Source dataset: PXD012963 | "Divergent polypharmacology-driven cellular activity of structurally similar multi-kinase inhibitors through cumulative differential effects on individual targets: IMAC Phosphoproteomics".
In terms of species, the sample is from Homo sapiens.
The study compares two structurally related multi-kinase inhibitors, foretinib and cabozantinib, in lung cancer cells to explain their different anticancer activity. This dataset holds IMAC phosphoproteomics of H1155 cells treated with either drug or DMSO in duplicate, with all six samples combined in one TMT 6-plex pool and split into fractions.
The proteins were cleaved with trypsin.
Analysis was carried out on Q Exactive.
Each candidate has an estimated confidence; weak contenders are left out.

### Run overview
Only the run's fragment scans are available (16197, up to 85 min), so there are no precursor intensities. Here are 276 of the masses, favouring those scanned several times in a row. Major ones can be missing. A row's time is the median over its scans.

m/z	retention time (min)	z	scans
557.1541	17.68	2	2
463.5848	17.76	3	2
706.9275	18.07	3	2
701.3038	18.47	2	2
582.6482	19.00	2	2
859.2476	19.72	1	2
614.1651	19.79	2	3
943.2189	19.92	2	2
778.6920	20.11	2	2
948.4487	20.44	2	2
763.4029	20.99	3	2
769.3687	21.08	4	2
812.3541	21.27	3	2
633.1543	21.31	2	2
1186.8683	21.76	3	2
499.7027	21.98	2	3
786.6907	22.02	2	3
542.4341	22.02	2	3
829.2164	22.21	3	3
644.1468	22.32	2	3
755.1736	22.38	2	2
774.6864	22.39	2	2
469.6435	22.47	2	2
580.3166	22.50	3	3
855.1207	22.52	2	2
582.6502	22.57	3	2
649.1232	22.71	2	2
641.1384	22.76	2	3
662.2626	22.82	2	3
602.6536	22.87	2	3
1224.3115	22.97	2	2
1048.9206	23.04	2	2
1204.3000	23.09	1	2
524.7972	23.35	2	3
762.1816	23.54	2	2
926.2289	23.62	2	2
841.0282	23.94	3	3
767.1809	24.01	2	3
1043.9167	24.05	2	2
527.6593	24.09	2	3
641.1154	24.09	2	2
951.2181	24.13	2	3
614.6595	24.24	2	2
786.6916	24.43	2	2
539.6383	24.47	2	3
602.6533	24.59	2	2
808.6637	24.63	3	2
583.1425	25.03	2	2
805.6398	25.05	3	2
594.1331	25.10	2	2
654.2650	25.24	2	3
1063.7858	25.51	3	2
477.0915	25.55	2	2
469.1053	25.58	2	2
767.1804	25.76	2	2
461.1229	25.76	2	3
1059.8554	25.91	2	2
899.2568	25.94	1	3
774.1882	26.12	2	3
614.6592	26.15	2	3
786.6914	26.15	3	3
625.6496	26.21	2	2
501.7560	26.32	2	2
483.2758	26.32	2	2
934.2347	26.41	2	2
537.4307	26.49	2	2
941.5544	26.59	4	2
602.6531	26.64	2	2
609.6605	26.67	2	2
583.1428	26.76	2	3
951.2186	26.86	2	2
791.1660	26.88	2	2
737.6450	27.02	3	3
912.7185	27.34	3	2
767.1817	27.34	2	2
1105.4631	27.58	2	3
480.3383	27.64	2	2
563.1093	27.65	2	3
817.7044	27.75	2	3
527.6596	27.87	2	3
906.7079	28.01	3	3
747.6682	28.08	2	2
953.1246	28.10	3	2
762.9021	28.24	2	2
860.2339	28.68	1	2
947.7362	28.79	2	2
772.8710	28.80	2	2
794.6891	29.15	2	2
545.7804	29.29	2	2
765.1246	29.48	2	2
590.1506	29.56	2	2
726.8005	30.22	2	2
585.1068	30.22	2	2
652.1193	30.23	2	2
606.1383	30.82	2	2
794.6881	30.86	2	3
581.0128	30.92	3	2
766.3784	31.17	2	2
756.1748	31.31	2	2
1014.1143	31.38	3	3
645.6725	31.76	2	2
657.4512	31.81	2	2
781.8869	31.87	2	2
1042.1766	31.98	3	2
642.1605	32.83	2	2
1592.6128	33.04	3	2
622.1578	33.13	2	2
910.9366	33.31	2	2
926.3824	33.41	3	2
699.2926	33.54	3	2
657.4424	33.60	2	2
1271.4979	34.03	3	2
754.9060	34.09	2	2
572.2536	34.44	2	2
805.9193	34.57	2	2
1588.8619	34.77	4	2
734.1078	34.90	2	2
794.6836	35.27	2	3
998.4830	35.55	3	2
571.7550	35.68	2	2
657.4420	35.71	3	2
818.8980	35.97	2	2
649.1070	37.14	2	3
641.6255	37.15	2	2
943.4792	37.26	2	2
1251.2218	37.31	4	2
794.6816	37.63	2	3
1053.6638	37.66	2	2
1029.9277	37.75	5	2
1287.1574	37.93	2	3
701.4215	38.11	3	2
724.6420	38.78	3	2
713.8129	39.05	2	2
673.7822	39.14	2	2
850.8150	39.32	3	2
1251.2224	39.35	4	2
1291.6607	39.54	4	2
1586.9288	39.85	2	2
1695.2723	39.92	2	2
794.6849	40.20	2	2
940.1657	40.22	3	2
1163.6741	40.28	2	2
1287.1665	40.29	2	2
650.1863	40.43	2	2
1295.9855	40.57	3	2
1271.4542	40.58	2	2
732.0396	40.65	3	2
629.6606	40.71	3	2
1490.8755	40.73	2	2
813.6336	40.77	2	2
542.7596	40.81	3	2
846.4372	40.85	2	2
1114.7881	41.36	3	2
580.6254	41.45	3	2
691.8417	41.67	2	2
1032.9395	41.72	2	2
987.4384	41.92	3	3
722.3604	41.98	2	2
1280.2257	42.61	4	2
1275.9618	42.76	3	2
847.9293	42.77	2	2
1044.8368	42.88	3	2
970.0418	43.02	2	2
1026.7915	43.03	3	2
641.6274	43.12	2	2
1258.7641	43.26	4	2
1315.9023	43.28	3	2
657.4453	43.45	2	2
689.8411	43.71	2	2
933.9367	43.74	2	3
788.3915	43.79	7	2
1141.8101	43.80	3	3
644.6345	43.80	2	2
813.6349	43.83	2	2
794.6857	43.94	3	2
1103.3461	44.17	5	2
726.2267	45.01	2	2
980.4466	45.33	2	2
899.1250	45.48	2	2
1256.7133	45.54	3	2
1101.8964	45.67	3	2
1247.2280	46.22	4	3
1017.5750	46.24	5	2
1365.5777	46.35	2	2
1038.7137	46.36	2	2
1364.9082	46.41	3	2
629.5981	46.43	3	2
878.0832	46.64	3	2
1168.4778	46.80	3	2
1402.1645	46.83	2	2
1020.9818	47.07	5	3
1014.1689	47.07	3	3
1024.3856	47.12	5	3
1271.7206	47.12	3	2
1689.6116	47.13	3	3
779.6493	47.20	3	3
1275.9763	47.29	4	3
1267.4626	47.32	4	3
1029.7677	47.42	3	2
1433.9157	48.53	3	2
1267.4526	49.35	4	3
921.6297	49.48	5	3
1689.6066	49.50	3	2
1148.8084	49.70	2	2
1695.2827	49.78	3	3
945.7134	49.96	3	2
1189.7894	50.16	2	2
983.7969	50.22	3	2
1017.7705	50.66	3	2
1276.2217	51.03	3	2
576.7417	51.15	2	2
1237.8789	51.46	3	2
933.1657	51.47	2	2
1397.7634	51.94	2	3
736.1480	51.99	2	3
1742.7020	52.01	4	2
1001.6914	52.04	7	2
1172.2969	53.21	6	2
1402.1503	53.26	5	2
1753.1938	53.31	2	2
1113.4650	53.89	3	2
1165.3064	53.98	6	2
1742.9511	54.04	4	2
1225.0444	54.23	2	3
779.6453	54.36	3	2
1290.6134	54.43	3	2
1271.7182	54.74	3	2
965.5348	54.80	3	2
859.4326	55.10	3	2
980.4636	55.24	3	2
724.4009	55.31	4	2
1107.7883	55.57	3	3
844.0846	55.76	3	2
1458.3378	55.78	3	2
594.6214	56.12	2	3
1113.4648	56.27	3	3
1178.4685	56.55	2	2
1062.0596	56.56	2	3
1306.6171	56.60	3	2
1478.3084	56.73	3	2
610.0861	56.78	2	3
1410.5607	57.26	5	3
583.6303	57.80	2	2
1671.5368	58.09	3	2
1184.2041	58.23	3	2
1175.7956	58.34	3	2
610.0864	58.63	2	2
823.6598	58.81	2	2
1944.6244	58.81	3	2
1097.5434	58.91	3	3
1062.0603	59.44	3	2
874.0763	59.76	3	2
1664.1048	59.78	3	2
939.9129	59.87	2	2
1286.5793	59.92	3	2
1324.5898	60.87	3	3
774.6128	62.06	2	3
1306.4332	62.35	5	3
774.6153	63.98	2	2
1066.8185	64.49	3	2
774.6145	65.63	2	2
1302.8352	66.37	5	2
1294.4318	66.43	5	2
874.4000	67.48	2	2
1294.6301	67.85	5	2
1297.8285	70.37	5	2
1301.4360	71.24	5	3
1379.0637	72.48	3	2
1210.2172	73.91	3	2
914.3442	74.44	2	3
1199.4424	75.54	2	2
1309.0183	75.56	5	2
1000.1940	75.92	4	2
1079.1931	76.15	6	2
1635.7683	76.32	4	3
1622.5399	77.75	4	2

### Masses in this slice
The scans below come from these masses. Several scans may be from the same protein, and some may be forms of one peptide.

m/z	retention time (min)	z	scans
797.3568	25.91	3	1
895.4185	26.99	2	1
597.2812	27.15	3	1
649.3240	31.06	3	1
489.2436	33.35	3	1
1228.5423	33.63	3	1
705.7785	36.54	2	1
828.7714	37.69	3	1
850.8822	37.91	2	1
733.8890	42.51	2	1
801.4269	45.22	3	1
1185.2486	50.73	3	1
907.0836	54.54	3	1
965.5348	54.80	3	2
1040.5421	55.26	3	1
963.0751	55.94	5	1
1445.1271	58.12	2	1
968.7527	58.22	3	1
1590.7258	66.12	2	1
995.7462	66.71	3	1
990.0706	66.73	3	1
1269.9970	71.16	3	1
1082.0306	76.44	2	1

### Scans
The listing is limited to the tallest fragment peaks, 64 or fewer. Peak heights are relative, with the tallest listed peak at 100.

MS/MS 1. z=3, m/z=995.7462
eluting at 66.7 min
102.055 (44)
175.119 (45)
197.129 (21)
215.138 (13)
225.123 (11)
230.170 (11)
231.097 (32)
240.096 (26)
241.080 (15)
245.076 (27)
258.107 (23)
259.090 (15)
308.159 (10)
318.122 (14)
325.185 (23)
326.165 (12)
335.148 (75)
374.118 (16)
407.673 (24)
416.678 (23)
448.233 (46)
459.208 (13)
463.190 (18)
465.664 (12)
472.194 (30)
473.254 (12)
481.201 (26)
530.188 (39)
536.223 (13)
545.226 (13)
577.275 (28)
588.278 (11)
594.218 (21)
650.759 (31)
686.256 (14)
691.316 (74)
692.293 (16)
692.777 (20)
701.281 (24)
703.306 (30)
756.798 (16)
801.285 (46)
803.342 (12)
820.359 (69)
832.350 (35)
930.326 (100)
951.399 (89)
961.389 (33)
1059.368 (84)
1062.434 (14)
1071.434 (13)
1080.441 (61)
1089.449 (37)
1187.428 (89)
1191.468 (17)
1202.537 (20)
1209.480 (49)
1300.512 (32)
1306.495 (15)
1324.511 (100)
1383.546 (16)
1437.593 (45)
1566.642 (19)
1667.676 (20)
Annotation:
mz,ion
175.119,y1 +R
335.148,y2 +C[Carbamidomethyl]
448.233,y3 +I
577.275,y4 +E
691.316,y5 +N
820.359,y6 +E
686.256,b4
801.285,b5 +D
930.326,b6 +E
1059.368,b7 +E
1187.428,b8 +Q
1300.512,b9 +L
318.122,y2-NH3
473.254,b3-H3PO4
588.278,b4-H3PO4
703.306,b5-H3PO4
832.350,b6-H3PO4
961.389,b7-H3PO4
1089.449,b8-H3PO4
1202.537,b9-H3PO4
1383.546,b10-H2O
197.129,LT-H2O internal
215.138,LT internal
231.097,TE internal
240.096,EQ-H2O internal
241.080,EE-H2O internal
245.076,DE internal
258.107,EQ internal
259.090,EE internal
374.118,DEE internal
459.208,TELD internal
102.055,E immonium
230.170,whole tag
Top candidate: [TMT6plex]-SS[Phospho]SDDEEQLTELDEEM[Oxidation]ENEIC[Carbamidomethyl]R as its M+2 isotope
Confidence: 45%
Other candidates: [TMT6plex]-S[Phospho]SSDDEEQLTELDEEM[Oxidation]ENEIC[Carbamidomethyl]R as its M+2 isotope 30%; [TMT6plex]-SSS[Phospho]DDEEQLTELDEEM[Oxidation]ENEIC[Carbamidomethyl]R as its M+2 isotope 20%
Too few site-determining ions to place the modification firmly.

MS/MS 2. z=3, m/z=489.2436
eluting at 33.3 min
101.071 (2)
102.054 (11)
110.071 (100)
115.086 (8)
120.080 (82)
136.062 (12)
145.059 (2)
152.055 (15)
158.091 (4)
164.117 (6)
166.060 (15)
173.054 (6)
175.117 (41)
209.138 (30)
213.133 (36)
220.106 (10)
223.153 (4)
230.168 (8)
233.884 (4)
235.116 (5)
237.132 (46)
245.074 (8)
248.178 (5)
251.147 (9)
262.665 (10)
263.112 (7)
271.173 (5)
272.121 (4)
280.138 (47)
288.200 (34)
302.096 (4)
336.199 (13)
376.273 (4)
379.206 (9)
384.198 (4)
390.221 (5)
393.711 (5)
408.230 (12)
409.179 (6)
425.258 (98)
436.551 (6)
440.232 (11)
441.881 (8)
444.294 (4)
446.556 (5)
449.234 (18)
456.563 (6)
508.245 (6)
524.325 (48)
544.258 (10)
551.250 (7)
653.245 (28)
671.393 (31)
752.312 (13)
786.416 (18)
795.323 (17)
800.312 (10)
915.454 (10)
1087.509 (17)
Annotation:
mz,ion
175.117,y1 +R
288.200,y2 +I
425.258,y3 +H
213.133,y3^2+
524.325,y4 +V
262.665,y4^2+
158.091,y1-NH3
271.173,y2-NH3
408.230,y3-NH3
336.199,VVH internal
110.071,H immonium
230.168,whole tag
Top candidate: [TMT6plex]-T[Phospho]PAS[Phospho]PVVHIR
Confidence: 95%

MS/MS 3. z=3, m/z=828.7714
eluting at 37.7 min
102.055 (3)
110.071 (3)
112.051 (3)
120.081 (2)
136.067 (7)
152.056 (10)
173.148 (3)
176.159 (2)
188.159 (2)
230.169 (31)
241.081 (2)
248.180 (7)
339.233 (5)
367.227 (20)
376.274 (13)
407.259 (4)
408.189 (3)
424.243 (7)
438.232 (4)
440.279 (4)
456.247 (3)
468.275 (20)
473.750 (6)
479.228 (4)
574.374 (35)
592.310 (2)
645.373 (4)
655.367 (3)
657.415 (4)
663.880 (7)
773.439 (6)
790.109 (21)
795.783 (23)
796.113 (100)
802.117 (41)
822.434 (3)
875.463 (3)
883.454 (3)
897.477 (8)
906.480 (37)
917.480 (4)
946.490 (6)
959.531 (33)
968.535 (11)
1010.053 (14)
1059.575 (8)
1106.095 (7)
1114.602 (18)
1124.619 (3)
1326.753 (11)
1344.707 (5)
Annotation:
mz,ion
376.274,y1 +K[TMT6plex]
574.374,y3 +PT
456.247,y5^2+ +RT[Phospho]
367.227,b1 +[TMT6plex]-H
468.275,b2 +T
875.463,b5 +PFY
438.232,b5^2+
946.490,b6 +A
473.750,b6^2+
1059.575,b7 +L
657.415,y4-H3PO4
407.259,y5-H3PO4^2+
1326.753,y10-H3PO4
663.880,y10-H3PO4^2+
959.531,y15-H3PO4^2+
1010.053,y16-H3PO4^2+
906.480,b14-H3PO4^2+
339.233,a1
440.279,a2
795.783,prec-H3PO4^3+
822.434,prec-H2O^3+
408.189,PFY internal
479.228,PFYA internal
592.310,PFYAL internal
102.055,E immonium
110.071,H immonium
120.081,F immonium
230.169,whole tag
796.113,prec-H3PO4^3+ M+1
Top candidate: [TMT6plex]-HTPFYALPSSLERT[Phospho]PTK[TMT6plex] as its M+1 isotope
Confidence: 95%

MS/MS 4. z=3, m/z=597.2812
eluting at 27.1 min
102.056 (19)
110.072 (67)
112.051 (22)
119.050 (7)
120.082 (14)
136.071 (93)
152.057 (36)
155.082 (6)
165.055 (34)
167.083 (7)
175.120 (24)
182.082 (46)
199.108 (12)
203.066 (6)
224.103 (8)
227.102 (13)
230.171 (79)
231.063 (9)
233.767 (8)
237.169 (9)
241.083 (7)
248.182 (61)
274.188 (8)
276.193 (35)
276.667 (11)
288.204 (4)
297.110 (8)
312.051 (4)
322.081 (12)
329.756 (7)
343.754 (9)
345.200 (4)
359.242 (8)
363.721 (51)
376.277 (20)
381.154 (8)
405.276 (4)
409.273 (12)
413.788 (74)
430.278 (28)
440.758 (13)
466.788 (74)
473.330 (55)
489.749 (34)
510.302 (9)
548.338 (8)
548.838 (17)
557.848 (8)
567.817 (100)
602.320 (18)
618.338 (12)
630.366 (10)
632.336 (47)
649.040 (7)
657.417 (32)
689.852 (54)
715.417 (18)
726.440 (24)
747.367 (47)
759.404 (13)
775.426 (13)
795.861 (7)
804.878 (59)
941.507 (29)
Annotation:
mz,ion
182.082,y1 +Y
297.110,y2 +D
343.754,b2^2+ +[TMT6plex]-K[TMT6plex]V
409.273,b3^2+ +M
466.788,b4^2+ +D
510.302,b5^2+ +S
567.817,b6^2+ +D
632.336,b7^2+ +E
689.852,b8^2+ +D
747.367,b9^2+ +D
804.878,b10^2+ +D
102.056,E immonium
230.171,whole tag
Top candidate: [TMT6plex]-K[TMT6plex]VMDSDEDDDY
Confidence: 99%

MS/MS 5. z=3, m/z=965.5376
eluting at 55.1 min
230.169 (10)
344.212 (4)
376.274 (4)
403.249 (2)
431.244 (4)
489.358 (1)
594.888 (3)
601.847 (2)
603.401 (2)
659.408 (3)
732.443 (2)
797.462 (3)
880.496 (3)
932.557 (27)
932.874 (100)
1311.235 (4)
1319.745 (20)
Annotation:
mz,ion
376.274,y1 +K[TMT6plex]
489.358,y2 +L
603.401,y3 +N
732.443,y4 +E
594.888,y6^2+ +K[TMT6plex]V
659.408,y7^2+ +E
797.462,y9^2+ +FE
344.212,b1 +[TMT6plex]-N
431.244,b2 +S
601.847,b7-H3PO4^2+
403.249,a2
230.169,whole tag
Top candidate: [TMT6plex]-NSPTFK[TMT6plex]S[Phospho]FEEK[TMT6plex]VENLK[TMT6plex] as its M+1 isotope
Confidence: 70%
Other candidates: [TMT6plex]-NSPT[Phospho]FK[TMT6plex]SFEEK[TMT6plex]VENLK[TMT6plex] as its M+1 isotope 25%
Too few site-determining ions to place the modification firmly.

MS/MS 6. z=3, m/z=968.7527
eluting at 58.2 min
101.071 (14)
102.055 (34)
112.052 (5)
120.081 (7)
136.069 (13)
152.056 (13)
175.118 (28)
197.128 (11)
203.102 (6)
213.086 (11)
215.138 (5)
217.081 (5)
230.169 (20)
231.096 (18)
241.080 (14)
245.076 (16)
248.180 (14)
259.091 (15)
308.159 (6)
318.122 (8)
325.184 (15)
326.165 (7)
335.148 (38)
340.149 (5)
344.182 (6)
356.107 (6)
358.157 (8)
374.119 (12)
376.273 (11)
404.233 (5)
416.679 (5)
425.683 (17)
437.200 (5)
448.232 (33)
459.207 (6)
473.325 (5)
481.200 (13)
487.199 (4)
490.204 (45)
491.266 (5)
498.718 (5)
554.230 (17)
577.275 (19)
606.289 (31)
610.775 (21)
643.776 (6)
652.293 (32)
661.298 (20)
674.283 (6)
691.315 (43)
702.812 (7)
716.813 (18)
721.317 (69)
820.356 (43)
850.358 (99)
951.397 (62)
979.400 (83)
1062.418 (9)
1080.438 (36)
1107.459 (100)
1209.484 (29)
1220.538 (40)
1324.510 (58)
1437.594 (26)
Annotation:
mz,ion
175.118,y1 +R
335.148,y2 +C[Carbamidomethyl]
448.232,y3 +I
577.275,y4 +E
691.315,y5 +N
820.356,y6 +E
404.233,b2 +[TMT6plex]-SS
491.266,b3 +S
606.289,b4 +D
721.317,b5 +D
850.358,b6 +E
979.400,b7 +E
1107.459,b8 +Q
1220.538,b9 +L
318.122,y2-NH3
674.283,y5-NH3
197.128,LT-H2O internal
203.102,TE-CO internal
213.086,TE-H2O internal
215.138,LT internal
217.081,DE-CO internal
231.096,TE internal
241.080,EE-H2O internal
245.076,DE internal
259.091,EE internal
340.149,ELD-H2O internal
344.182,LTE internal
356.107,DEE-H2O internal
358.157,ELD internal
374.119,DEE internal
459.207,TELD internal
487.199,ELDE internal
101.071,Q immonium
102.055,E immonium
230.169,whole tag
Top candidate: [TMT6plex]-SSSDDEEQLTELDEEM[Oxidation]ENEIC[Carbamidomethyl]R as its M+1 isotope
Confidence: 99%

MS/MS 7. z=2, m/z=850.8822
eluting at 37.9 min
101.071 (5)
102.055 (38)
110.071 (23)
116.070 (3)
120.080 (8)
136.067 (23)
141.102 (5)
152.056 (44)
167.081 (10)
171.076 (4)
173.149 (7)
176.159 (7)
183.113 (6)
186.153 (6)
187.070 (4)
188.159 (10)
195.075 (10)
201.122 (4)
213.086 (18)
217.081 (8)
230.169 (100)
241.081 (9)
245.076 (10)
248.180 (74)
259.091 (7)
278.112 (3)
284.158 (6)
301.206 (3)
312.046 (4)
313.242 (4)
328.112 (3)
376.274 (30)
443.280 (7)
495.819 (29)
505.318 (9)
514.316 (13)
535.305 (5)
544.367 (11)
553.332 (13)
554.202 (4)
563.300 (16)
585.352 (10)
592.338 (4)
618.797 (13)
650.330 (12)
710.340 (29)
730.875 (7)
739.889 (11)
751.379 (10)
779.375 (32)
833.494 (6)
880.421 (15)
Annotation:
mz,ion
376.274,y1 +K[TMT6plex]
301.206,b1 +[TMT6plex]-A
443.280,b3 +AA
514.316,b4 +A
585.352,b5 +A
230.169,whole tag
Top candidate: [TMT6plex]-AAAAAAC[Carbamidomethyl]T[Phospho]T[Phospho]M[Oxidation]K[TMT6plex]
Confidence: 90%

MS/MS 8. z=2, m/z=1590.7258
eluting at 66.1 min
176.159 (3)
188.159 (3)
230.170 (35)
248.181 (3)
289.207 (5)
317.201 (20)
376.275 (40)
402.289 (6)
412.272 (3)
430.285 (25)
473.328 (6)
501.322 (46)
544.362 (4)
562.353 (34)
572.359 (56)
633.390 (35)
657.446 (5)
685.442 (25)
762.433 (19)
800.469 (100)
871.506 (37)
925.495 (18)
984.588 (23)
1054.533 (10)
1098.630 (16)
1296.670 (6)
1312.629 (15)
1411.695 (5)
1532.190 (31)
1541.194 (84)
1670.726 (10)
Annotation:
mz,ion
376.275,y1 +K[TMT6plex]
562.353,y2 +W
633.390,y3 +A
762.433,y4 +E
925.495,y5 +Y
1054.533,y6 +E
1312.629,y8 +EE
1670.726,y11 +END
317.201,b1 +[TMT6plex]-S
430.285,b2 +L
501.322,b3 +A
572.359,b4 +A
685.442,b5 +L
800.469,b6 +D
871.506,b7 +A
984.588,b8 +L
1098.630,b9 +N
412.272,b2-H2O
289.207,a1
402.289,a2
473.328,a3
544.362,a4
657.446,a5
230.170,whole tag
Top candidate: [TMT6plex]-SLAALDALNT[Phospho]DDENDEEEYEAWK[TMT6plex] as its M+1 isotope
Confidence: 95%

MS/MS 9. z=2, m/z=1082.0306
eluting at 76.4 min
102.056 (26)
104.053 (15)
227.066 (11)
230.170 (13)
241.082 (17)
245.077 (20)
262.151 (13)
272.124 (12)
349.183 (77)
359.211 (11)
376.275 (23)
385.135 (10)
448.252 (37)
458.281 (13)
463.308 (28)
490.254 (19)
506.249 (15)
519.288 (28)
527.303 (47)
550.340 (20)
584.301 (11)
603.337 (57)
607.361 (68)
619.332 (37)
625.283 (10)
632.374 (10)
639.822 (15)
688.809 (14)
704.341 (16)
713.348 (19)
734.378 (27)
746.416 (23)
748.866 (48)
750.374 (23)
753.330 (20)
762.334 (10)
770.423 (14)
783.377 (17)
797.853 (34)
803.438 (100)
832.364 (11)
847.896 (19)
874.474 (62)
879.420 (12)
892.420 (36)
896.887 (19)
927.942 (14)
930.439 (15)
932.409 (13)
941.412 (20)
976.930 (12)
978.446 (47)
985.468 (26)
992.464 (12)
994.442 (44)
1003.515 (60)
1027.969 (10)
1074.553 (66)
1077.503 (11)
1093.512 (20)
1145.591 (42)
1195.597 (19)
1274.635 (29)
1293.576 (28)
Annotation:
mz,ion
262.151,y2 +SR
349.183,y3 +S
448.252,y4 +V
519.288,y5 +A
632.374,y6 +L
746.416,y7 +N
803.438,y8 +G
874.474,y9 +A
1003.515,y10 +E
1074.553,y11 +A
1145.591,y12 +A
1274.635,y13 +E
272.124,EAA internal
102.056,E immonium
230.170,whole tag
Top candidate: [TMT6plex]-TEASEAAEAAEAGNLAVSSR
Confidence: 95%

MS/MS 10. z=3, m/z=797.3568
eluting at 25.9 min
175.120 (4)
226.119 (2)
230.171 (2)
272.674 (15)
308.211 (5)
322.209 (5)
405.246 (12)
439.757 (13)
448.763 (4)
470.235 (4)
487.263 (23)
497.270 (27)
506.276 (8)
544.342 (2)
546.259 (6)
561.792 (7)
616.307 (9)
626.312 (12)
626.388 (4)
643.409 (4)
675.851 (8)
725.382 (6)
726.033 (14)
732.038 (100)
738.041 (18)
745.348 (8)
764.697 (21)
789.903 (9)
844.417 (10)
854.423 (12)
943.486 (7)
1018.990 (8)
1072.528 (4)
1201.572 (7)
Annotation:
mz,ion
175.120,y1 +R
487.263,y4 +PQS
616.307,y5 +E
745.348,y6 +E
844.417,y7 +V
943.486,y8 +V
1072.528,y9 +E
1201.572,y10 +E
544.342,b3 +[TMT6plex]-ASR
272.674,b3^2+
643.409,b4 +V
322.209,b4^2+
470.235,y4-NH3
626.388,b4-NH3
405.246,b6-H3PO4^2+
546.259,b8-H3PO4^2+
764.697,prec-H3PO4^3+
230.171,whole tag
Top candidate: [TMT6plex]-ASRVPS[Phospho]S[Phospho]DEEVVEEPQSR
Confidence: 99%

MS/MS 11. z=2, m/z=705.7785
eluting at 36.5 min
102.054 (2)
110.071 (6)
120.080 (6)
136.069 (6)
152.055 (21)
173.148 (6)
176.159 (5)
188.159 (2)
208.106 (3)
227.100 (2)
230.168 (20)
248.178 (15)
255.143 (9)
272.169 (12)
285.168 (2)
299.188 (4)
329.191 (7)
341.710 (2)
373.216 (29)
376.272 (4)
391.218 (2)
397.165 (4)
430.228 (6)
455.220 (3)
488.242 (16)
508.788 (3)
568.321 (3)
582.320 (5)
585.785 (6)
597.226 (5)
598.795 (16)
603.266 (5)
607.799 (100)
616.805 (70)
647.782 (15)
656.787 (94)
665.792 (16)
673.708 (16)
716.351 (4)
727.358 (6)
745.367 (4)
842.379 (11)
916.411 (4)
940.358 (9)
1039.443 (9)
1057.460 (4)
Annotation:
mz,ion
272.169,y2 +PR
373.216,y3 +T
488.242,y4 +D
603.266,y5 +D
716.351,y6 +I
397.165,b1 +[TMT6plex]-S[Phospho]
255.143,y2-NH3
916.411,y8-H3PO4
430.228,b2-H3PO4
597.226,b3-H3PO4
940.358,b6-H3PO4
656.787,prec-H3PO4^2+
230.168,whole tag
Top candidate: [TMT6plex]-S[Phospho]MS[Phospho]IDDTPR
Confidence: 99%

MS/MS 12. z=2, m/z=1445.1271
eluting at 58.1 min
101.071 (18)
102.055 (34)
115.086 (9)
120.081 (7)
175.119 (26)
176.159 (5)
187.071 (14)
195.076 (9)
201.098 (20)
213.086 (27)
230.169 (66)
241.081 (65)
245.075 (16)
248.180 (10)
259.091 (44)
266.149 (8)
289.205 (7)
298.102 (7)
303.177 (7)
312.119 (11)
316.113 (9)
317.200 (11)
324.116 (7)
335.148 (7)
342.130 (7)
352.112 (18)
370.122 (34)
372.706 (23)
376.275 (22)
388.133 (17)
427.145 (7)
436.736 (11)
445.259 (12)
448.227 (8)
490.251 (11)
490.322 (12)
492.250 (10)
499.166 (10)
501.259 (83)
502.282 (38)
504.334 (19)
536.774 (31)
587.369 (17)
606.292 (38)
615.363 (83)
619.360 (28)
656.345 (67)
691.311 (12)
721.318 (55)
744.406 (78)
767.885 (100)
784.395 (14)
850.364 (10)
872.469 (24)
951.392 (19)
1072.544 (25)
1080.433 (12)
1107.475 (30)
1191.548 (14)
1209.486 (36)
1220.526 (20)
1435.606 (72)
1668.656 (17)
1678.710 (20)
Annotation:
mz,ion
175.119,y1 +R
335.148,y2 +C[Carbamidomethyl]
448.227,y3 +I
691.311,y5 +NE
951.392,y7 +ME
1080.433,y8 +E
1209.486,y9 +E
317.200,b1 +[TMT6plex]-S
606.292,b4 +SSD
721.318,b5 +D
850.364,b6 +E
1107.475,b8 +EQ
1220.526,b9 +L
289.205,a1
1435.606,prec-NH3^2+
101.071,Q immonium
102.055,E immonium
230.169,whole tag
Top candidate: [TMT6plex]-SSSDDEEQLTELDEEMENEIC[Carbamidomethyl]R as its M+2 isotope
Confidence: 99%

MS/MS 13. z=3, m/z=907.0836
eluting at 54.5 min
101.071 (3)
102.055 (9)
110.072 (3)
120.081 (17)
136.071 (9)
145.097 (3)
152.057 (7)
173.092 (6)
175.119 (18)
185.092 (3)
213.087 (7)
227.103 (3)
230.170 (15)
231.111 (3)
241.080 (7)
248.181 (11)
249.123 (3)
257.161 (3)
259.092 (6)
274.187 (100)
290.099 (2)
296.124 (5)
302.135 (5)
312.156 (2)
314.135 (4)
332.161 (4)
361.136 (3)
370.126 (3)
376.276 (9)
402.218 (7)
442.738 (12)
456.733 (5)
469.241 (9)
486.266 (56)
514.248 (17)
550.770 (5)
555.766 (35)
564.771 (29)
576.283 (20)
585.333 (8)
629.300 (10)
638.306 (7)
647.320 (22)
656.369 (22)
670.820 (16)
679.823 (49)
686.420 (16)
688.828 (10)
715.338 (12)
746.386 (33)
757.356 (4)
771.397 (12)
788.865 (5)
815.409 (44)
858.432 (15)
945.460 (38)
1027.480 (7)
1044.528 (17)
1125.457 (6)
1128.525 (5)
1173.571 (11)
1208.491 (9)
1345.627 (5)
Annotation:
mz,ion
175.119,y1 +R
274.187,y2 +V
486.266,y4 +PD
585.333,y5 +V
656.369,y6 +A
771.397,y7 +D
858.432,y8 +S
945.460,y9 +S
1044.528,y10 +V
1173.571,y11 +E
576.283,b4
647.320,b5 +A
746.386,b6 +V
1125.457,b9 +S[Phospho]PD
257.161,y2-NH3
469.241,y4-NH3
815.409,b7-H3PO4
1027.480,b9-H3PO4
1128.525,b10-H3PO4
1208.491,b10-H2O
145.097,TA-CO internal
173.092,TA internal
185.092,PD-CO internal
213.087,PD internal
231.111,TF-H2O internal
249.123,TF internal
290.099,SSD internal
296.124,PDT-H2O internal
302.135,TAE internal
312.156,VPD internal
314.135,PDT internal
361.136,SSDA internal
102.055,E immonium
120.081,F immonium
230.170,whole tag
Top candidate: [TMT6plex]-GSSDAVS[Phospho]PDTFTAEVSSDAVPDVR as its M+1 isotope
Confidence: 99%

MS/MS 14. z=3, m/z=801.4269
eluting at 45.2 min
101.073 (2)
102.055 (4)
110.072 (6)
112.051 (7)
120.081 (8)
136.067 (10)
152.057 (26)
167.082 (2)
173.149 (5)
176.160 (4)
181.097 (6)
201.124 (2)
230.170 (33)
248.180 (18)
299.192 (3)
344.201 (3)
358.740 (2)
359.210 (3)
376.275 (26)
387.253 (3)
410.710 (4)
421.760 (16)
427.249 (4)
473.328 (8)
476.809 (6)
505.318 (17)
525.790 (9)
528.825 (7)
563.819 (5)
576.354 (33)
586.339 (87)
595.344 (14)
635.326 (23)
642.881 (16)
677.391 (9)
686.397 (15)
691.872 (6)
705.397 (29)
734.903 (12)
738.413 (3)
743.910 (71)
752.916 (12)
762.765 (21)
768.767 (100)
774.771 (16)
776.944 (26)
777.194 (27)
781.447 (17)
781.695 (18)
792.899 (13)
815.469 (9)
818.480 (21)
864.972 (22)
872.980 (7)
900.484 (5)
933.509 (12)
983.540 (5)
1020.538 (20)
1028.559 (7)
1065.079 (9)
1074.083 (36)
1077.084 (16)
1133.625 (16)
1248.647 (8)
Annotation:
mz,ion
376.275,y1 +K[TMT6plex]
505.318,y2 +E
576.354,y3 +A
705.397,y4 +E
818.480,y5 +L
933.509,y6 +D
1020.538,y7 +S
1133.625,y8 +L
1248.647,y9 +D
359.210,b1 +[TMT6plex]-E
358.740,b2^2+ +K[TMT6plex]
387.253,b3^2+ +G
635.326,b7^2+
691.872,b8^2+ +L
792.899,b10^2+ +SD
344.201,y4-H2O^2+
421.760,b4-H3PO4^2+
528.825,b6-H3PO4^2+
586.339,b7-H3PO4^2+
642.881,b8-H3PO4^2+
686.397,b9-H3PO4^2+
743.910,b10-H3PO4^2+
864.972,b12-H3PO4^2+
900.484,b13-H3PO4^2+
768.767,prec-H3PO4^3+
201.124,LS internal
102.055,E immonium
230.170,whole tag
Top candidate: [TMT6plex]-EK[TMT6plex]GS[Phospho]TLDLSDLEAEK[TMT6plex]
Confidence: 95%

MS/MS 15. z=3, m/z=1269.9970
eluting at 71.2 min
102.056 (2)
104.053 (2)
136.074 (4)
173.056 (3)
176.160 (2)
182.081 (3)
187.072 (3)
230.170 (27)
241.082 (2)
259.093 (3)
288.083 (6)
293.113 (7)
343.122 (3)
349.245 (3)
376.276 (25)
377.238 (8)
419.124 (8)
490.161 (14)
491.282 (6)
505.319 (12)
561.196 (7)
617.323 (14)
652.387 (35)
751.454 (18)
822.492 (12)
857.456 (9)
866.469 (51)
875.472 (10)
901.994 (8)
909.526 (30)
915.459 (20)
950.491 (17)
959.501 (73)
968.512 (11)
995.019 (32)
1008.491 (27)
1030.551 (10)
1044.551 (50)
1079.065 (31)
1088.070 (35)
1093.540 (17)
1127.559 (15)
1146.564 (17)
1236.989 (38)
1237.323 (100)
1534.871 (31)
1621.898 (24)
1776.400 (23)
Annotation:
mz,ion
376.276,y1 +K[TMT6plex]
505.319,y2 +E
652.387,y3 +F
751.454,y4 +V
822.492,y5 +A
909.526,y6 +S
1534.871,y12
1621.898,y13 +S
377.238,b1 +[TMT6plex]-F
491.282,b2 +N
915.459,b12^2+
1008.491,b14^2+ +AD
1093.540,b16^2+ +AV
617.323,b4-H3PO4
1146.564,b9-H3PO4
866.469,b12-H3PO4^2+
901.994,b13-H3PO4^2+
959.501,b14-H3PO4^2+
995.019,b15-H3PO4^2+
1044.551,b16-H3PO4^2+
1088.070,b17-H3PO4^2+
349.245,a1
187.072,DA internal
102.056,E immonium
230.170,whole tag
Top candidate: [TMT6plex]-FNGS[Phospho]TEALDK[TMT6plex]LDADAVSPTVSQLSAVFEK[TMT6plex] as its M+1 isotope
Confidence: 85%
Other candidates: [TMT6plex]-FNGST[Phospho]EALDK[TMT6plex]LDADAVSPTVSQLSAVFEK[TMT6plex] as its M+1 isotope 10%
Too few site-determining ions to place the modification firmly.

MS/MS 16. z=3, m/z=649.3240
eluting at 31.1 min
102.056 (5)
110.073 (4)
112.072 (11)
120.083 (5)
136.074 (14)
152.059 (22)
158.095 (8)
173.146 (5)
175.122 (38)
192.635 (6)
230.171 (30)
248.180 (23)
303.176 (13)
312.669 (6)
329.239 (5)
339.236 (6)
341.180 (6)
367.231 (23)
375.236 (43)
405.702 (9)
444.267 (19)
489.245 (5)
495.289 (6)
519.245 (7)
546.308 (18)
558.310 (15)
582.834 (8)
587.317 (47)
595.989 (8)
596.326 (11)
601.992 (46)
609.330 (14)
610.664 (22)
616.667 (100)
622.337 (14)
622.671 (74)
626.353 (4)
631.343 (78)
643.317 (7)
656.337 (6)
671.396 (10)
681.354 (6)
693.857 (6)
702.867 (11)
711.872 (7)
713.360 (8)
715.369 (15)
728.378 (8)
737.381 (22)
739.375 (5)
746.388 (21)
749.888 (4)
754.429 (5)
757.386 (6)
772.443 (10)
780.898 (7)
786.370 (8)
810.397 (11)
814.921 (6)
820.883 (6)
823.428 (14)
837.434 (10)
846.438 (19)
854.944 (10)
Annotation:
mz,ion
175.122,y1 +R
375.236,y3 +SL
587.317,y5 +PD
329.239,b1 +[TMT6plex]-V
444.267,b2 +D
558.310,b3 +N
671.396,b4 +L
772.443,b5 +T
546.308,b7^2+ +YR
786.370,b11^2+
158.095,y1-NH3
656.337,y6-H3PO4
757.386,y7-H3PO4
702.867,y12-H3PO4^2+
754.429,b5-H2O
631.343,b9-H3PO4^2+
737.381,b11-H3PO4^2+
780.898,b12-H3PO4^2+
820.883,b12-H2O^2+
837.434,b13-H3PO4^2+
616.667,prec-H3PO4^3+
643.317,prec-H2O^3+
136.074,Y immonium
230.171,whole tag
Top candidate: [TMT6plex]-VDNLTYRTS[Phospho]PDSLR
Confidence: 98%

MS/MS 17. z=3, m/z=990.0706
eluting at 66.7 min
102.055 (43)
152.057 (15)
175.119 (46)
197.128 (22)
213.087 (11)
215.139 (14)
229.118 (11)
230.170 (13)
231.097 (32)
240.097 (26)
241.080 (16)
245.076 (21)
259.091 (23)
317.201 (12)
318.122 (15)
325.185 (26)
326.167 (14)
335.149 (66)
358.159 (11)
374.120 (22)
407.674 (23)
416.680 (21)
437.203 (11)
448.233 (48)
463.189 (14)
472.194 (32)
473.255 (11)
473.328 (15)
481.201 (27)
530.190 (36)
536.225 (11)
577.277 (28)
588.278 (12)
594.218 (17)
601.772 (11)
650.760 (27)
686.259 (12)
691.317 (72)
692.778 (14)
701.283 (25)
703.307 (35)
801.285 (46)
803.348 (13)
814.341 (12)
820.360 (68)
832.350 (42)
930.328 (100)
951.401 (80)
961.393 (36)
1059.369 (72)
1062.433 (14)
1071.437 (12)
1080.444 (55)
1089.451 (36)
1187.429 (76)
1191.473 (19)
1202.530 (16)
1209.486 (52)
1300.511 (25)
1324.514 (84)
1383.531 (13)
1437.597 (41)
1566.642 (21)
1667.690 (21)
Annotation:
mz,ion
175.119,y1 +R
335.149,y2 +C[Carbamidomethyl]
448.233,y3 +I
577.277,y4 +E
691.317,y5 +N
820.360,y6 +E
951.401,y7 +M
1080.444,y8 +E
1209.486,y9 +E
1324.514,y10 +D
1437.597,y11 +L
1566.642,y12 +E
1667.690,y13 +T
317.201,b1 +[TMT6plex]-S
686.259,b4 +S[Phospho]SD
801.285,b5 +D
930.328,b6 +E
1059.369,b7 +E
1187.429,b8 +Q
1300.511,b9 +L
318.122,y2-NH3
1062.433,y8-H2O
1191.473,y9-H2O
473.255,b3-H3PO4
588.278,b4-H3PO4
703.307,b5-H3PO4
832.350,b6-H3PO4
961.393,b7-H3PO4
1089.451,b8-H3PO4
1202.530,b9-H3PO4
197.128,LT-H2O internal
213.087,TE-H2O internal
215.139,LT internal
229.118,LD internal
231.097,TE internal
241.080,EE-H2O internal
245.076,DE internal
259.091,EE internal
358.159,ELD internal
374.120,DEE internal
102.055,E immonium
230.170,whole tag
Top candidate: [TMT6plex]-SS[Phospho]SDDEEQLTELDEEMENEIC[Carbamidomethyl]R as its M+1 isotope
Confidence: 60%
Other candidates: [TMT6plex]-SSS[Phospho]DDEEQLTELDEEMENEIC[Carbamidomethyl]R as its M+1 isotope 35%
Too few site-determining ions to place the modification firmly.

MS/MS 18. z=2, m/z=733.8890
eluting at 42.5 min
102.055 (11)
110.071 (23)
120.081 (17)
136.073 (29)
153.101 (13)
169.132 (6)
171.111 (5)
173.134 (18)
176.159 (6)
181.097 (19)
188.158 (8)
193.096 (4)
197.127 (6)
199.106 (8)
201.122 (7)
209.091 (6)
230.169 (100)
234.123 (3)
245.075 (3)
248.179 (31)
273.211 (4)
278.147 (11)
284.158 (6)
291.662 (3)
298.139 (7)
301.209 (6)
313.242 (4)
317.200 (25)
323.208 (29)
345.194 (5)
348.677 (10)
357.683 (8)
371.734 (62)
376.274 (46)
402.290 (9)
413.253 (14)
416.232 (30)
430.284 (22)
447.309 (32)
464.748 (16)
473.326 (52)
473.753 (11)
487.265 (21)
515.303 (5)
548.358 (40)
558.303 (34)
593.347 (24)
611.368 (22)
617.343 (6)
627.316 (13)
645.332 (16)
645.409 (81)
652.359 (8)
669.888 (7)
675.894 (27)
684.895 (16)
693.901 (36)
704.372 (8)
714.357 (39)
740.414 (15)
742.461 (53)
Annotation:
mz,ion
376.274,y1 +K[TMT6plex]
473.326,y2 +P
317.200,b1 +[TMT6plex]-S
430.284,b2 +I
593.347,b3 +Y
740.414,b4 +F
402.290,a2
684.895,prec-H3PO4^2+
120.081,F immonium
136.073,Y immonium
230.169,whole tag
Top candidate: [TMT6plex]-SIYFSS[Phospho]PK[TMT6plex]
Confidence: 80%
Other candidates: [TMT6plex]-SIYFS[Phospho]SPK[TMT6plex] 20%
Too few site-determining ions to place the modification firmly.

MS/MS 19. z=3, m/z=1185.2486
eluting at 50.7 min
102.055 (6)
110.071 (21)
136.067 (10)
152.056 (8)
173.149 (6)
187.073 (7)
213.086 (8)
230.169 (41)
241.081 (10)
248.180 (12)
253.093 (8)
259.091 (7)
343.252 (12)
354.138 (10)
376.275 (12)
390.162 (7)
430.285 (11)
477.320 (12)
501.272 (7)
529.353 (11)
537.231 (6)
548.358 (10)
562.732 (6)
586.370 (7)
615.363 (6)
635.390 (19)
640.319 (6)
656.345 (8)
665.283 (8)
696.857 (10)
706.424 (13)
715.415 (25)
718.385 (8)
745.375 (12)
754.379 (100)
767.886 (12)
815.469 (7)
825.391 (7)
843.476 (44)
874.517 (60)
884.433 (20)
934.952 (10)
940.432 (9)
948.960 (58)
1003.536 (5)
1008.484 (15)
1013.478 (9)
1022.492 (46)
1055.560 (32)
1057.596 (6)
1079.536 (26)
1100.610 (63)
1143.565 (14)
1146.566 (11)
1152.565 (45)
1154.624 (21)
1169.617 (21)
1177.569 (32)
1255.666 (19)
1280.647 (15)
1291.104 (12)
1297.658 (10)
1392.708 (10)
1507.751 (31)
Annotation:
mz,ion
477.320,y2 +K[TMT6plex]T
548.358,y3 +A
635.390,y4 +S
706.424,y5 +A
874.517,y7 +PA
1100.610,y9 +PE
343.252,b1 +[TMT6plex]-L
430.285,b2 +S
529.353,b3 +V
586.370,b4 +G
715.415,b5 +E
843.476,b6 +Q
1055.560,b8 +PD
1154.624,b9 +V
1255.666,b10 +T
1392.708,b11 +H
696.857,b11^2+
1507.751,b12 +D
754.379,b12^2+
884.433,b14^2+ +PY
948.960,b15^2+ +E
1022.492,b16^2+ +F
102.055,y1-H2O
1169.617,y10-H3PO4
745.375,b12-H2O^2+
940.432,b15-NH3^2+
1013.478,b16-H2O^2+
1177.569,b19-H3PO4^2+
213.086,PD internal
253.093,HD internal
354.138,THD internal
390.162,PYE internal
537.231,PYEF internal
665.283,PDVTHD internal
110.071,H immonium
230.169,whole tag
Top candidate: [TMT6plex]-LSVGEQPDVTHDPYEFLQS[Phospho]PEPAASAK[TMT6plex]T as its M+2 isotope
Confidence: 90%
Other candidates: [TMT6plex]-LSVGEQPDVTHDPYEFLQ[Deamidated]S[Phospho]PEPAASAK[TMT6plex]T as its M+1 isotope 10%
Deamidation and a 13C precursor both add about 1 Da.

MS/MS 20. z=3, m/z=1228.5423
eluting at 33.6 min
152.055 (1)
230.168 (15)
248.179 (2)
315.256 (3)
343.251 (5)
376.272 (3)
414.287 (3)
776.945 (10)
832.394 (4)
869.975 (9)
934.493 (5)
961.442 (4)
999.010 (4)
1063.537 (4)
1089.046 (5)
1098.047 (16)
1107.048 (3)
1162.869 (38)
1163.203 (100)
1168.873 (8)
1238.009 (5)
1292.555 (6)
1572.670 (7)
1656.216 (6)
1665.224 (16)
Annotation:
mz,ion
376.272,y1 +K[TMT6plex]
776.945,y10^2+
869.975,y12^2+ +GE
934.493,y13^2+ +E
999.010,y14^2+ +E
1063.537,y15^2+ +E
343.251,b1 +[TMT6plex]-I
414.287,b2 +A
832.394,b5 +C[Carbamidomethyl]EE
961.442,b6 +E
1098.047,y16-H3PO4^2+
1292.555,b9-H3PO4
315.256,a1
230.168,whole tag
Top candidate: [TMT6plex]-IAC[Carbamidomethyl]EEEFS[Phospho]DS[Phospho]EEEGEGGRK[TMT6plex]NSSNFK[TMT6plex] as its M+1 isotope
Confidence: 90%

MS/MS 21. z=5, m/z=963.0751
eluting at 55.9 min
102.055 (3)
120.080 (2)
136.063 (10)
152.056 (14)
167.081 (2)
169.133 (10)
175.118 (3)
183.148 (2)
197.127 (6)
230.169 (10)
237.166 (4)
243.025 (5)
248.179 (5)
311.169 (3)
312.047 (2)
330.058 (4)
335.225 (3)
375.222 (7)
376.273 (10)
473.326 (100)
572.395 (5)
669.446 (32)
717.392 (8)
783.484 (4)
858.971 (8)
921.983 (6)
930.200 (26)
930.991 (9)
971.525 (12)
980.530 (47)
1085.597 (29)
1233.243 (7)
Annotation:
mz,ion
376.273,y1 +K[TMT6plex]
473.326,y2 +P
237.166,y2^2+
572.395,y3 +V
669.446,y4 +P
335.225,y4^2+
783.484,y5 +N
717.392,b5
858.971,b12^2+
930.991,b14^2+ +GS
980.530,b15^2+ +V
1085.597,b17^2+ +PL
921.983,b14-H2O^2+
971.525,b15-H2O^2+
169.133,VP-CO internal
197.127,VP internal
311.169,NPV internal
102.055,E immonium
120.080,F immonium
230.169,whole tag
Top candidate: [TMT6plex]-SVVSDLEADDVK[TMT6plex]GSVPLSS[Phospho]S[Phospho]PPATHFPDETEITNPVPK[TMT6plex] as its M+2 isotope
Confidence: 15%
Other candidates: [TMT6plex]-SVVSDLEADDVK[TMT6plex]GSVPLS[Phospho]SS[Phospho]PPATHFPDETEITNPVPK[TMT6plex] as its M+2 isotope 15%; [TMT6plex]-SVVSDLEADDVK[TMT6plex]GSVPLSSS[Phospho]PPATHFPDET[Phospho]EITNPVPK[TMT6plex] as its M+2 isotope 10%; [TMT6plex]-SVVSDLEADDVK[TMT6plex]GSVPLSSS[Phospho]PPATHFPDETEIT[Phospho]NPVPK[TMT6plex] as its M+2 isotope 10%; another sequence or form 50%
Too few site-determining ions to place the modification firmly.

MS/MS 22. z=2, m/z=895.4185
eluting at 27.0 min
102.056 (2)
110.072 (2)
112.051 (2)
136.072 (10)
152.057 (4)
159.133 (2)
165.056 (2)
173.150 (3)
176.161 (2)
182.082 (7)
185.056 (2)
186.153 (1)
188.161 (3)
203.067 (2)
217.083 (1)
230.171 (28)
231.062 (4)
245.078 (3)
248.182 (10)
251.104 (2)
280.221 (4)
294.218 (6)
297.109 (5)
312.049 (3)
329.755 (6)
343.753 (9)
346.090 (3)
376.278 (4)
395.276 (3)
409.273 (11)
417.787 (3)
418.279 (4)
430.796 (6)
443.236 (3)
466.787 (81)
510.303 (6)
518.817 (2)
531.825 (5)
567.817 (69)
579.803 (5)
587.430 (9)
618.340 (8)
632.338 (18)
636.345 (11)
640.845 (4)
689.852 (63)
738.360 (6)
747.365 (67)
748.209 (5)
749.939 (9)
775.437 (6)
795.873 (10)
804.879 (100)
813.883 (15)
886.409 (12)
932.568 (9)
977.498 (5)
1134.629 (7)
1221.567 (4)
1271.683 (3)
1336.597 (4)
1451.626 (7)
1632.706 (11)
Same neutral mass as scan 4, at another charge and at about the same time. Shared peaks include scan 4's b5^2+, b6^2+, b7^2+, b8^2+, b9^2+, b10^2+, y1 and y2.
Annotation:
mz,ion
182.082,y1 +Y
297.109,y2 +D
587.430,b1 +[TMT6plex]-K[TMT6plex]
932.568,b4 +VMD
510.303,b5^2+ +S
1134.629,b6 +D
567.817,b6^2+
632.338,b7^2+ +E
689.852,b8^2+ +D
747.365,b9^2+ +D
804.879,b10^2+ +D
738.360,b9-H2O^2+
795.873,b10-H2O^2+
886.409,prec-H2O^2+
185.056,DS-H2O internal
203.067,DS internal
217.083,DE-CO internal
231.062,DD internal
245.078,DE internal
346.090,DDD internal
102.056,E immonium
230.171,whole tag
Top candidate: [TMT6plex]-K[TMT6plex]VMDSDEDDDY
Confidence: 99%

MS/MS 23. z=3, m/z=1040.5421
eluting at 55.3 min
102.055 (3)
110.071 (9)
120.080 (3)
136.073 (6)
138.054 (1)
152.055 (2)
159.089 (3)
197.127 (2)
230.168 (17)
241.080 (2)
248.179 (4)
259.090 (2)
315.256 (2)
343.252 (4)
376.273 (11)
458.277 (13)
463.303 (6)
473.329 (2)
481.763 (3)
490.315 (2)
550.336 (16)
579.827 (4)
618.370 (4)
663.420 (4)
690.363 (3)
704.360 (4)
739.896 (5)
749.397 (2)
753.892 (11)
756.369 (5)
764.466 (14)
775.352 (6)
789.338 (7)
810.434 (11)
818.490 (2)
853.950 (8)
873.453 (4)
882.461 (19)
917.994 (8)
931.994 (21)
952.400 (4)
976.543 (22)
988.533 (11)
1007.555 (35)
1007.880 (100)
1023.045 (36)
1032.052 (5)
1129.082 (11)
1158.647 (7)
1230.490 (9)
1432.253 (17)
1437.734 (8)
Annotation:
mz,ion
376.273,y1 +K[TMT6plex]
463.303,y2 +S
550.336,y3 +S
663.420,y4 +I
764.466,y5 +T
976.543,y7 +PD
343.252,b1 +[TMT6plex]-I
458.277,b2 +D
749.397,b4 +YQ
481.763,b6^2+ +GR
704.360,b11^2+
753.892,b12^2+ +V
810.434,b13^2+ +I
853.950,b14^2+ +S
882.461,b15^2+ +G
931.994,b16^2+ +V
988.533,b17^2+ +L
1158.647,y9-H3PO4
579.827,y9-H3PO4^2+
873.453,b15-H2O^2+
1023.045,b18-H3PO4^2+
1129.082,b20-H3PO4^2+
315.256,a1
1007.555,prec-H3PO4^3+
120.080,F immonium
136.073,Y immonium
230.168,whole tag
1007.880,prec-H3PO4^3+ M+1
Top candidate: [TMT6plex]-IDYQGRPSGGFVISGVLS[Phospho]PDTISSK[TMT6plex] as its M+1 isotope
Confidence: 99%

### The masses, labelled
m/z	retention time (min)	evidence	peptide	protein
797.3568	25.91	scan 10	[TMT6plex]-ASRVPS[Phospho]S[Phospho]DEEVVEEPQSR	TNKS1BP1
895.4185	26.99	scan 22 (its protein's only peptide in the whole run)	[TMT6plex]-K[TMT6plex]VMDSDEDDDY	PDCD5 (rests on one peptide)
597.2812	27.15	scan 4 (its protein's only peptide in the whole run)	[TMT6plex]-K[TMT6plex]VMDSDEDDDY	PDCD5 (rests on one peptide)
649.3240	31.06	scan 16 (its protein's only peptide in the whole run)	[TMT6plex]-VDNLTYRTS[Phospho]PDSLR	SRSF8 (rests on one peptide)
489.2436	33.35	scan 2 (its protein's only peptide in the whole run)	[TMT6plex]-T[Phospho]PAS[Phospho]PVVHIR	HNRNPL (rests on one peptide)
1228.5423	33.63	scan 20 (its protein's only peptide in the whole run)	[TMT6plex]-IAC[Carbamidomethyl]EEEFS[Phospho]DS[Phospho]EEEGEGGRK[TMT6plex]NSSNFK[TMT6plex] as its M+1 isotope	HDAC1 (rests on one peptide)
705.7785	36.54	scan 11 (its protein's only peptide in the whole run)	[TMT6plex]-S[Phospho]MS[Phospho]IDDTPR	DOCK7 (rests on one peptide)
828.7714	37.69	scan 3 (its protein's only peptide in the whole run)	[TMT6plex]-HTPFYALPSSLERT[Phospho]PTK[TMT6plex] as its M+1 isotope	YEATS2 (rests on one peptide)
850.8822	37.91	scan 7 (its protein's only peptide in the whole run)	[TMT6plex]-AAAAAAC[Carbamidomethyl]T[Phospho]T[Phospho]M[Oxidation]K[TMT6plex]	GNAS (rests on one peptide)
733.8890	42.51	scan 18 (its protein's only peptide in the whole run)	[TMT6plex]-SIYFSS[Phospho]PK[TMT6plex] (site uncertain)	MPG (rests on one peptide)
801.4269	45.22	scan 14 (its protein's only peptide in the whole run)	[TMT6plex]-EK[TMT6plex]GS[Phospho]TLDLSDLEAEK[TMT6plex]	SCD (rests on one peptide)
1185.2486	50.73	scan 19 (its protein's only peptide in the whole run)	[TMT6plex]-LSVGEQPDVTHDPYEFLQS[Phospho]PEPAASAK[TMT6plex]T as its M+2 isotope	BRD9 (rests on one peptide)
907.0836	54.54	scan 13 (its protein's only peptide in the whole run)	[TMT6plex]-GSSDAVS[Phospho]PDTFTAEVSSDAVPDVR as its M+1 isotope	CDCA2 (rests on one peptide)
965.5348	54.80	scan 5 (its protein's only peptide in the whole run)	[TMT6plex]-NSPTFK[TMT6plex]S[Phospho]FEEK[TMT6plex]VENLK[TMT6plex] as its M+1 isotope (site uncertain)	TPD52 (rests on one peptide)
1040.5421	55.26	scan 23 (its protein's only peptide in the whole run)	[TMT6plex]-IDYQGRPSGGFVISGVLS[Phospho]PDTISSK[TMT6plex] as its M+1 isotope	CENPC (rests on one peptide)
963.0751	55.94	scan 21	[TMT6plex]-SVVSDLEADDVK[TMT6plex]GSVPLSS[Phospho]S[Phospho]PPATHFPDETEITNPVPK[TMT6plex] as its M+2 isotope (only a guess)	TOP2A, if the peptide is right
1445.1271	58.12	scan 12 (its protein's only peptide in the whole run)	[TMT6plex]-SSSDDEEQLTELDEEMENEIC[Carbamidomethyl]R as its M+2 isotope	SAAL1 (rests on one peptide)
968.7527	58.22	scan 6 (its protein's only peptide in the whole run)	[TMT6plex]-SSSDDEEQLTELDEEM[Oxidation]ENEIC[Carbamidomethyl]R as its M+1 isotope	SAAL1 (rests on one peptide)
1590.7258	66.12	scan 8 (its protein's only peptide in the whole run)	[TMT6plex]-SLAALDALNT[Phospho]DDENDEEEYEAWK[TMT6plex] as its M+1 isotope	MFAP1 (rests on one peptide)
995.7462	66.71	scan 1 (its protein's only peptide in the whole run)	[TMT6plex]-SS[Phospho]SDDEEQLTELDEEM[Oxidation]ENEIC[Carbamidomethyl]R as its M+2 isotope (site uncertain)	SAAL1 (rests on one peptide)
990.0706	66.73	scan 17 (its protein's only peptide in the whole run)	[TMT6plex]-SS[Phospho]SDDEEQLTELDEEMENEIC[Carbamidomethyl]R as its M+1 isotope (site uncertain)	SAAL1 (rests on one peptide)
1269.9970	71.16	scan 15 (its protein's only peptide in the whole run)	[TMT6plex]-FNGS[Phospho]TEALDK[TMT6plex]LDADAVSPTVSQLSAVFEK[TMT6plex] as its M+1 isotope (site uncertain)	PPP1R9B (rests on one peptide)
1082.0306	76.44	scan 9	[TMT6plex]-TEASEAAEAAEAGNLAVSSR	TNKS1BP1

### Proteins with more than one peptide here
- Scans 9 and 10: 2 peptides of 182 kDa tankyrase-1-binding protein (TNKS1BP1, Q9C0C2). These scans cover residues 501-520 and 1615-1632 of its 1729 residues.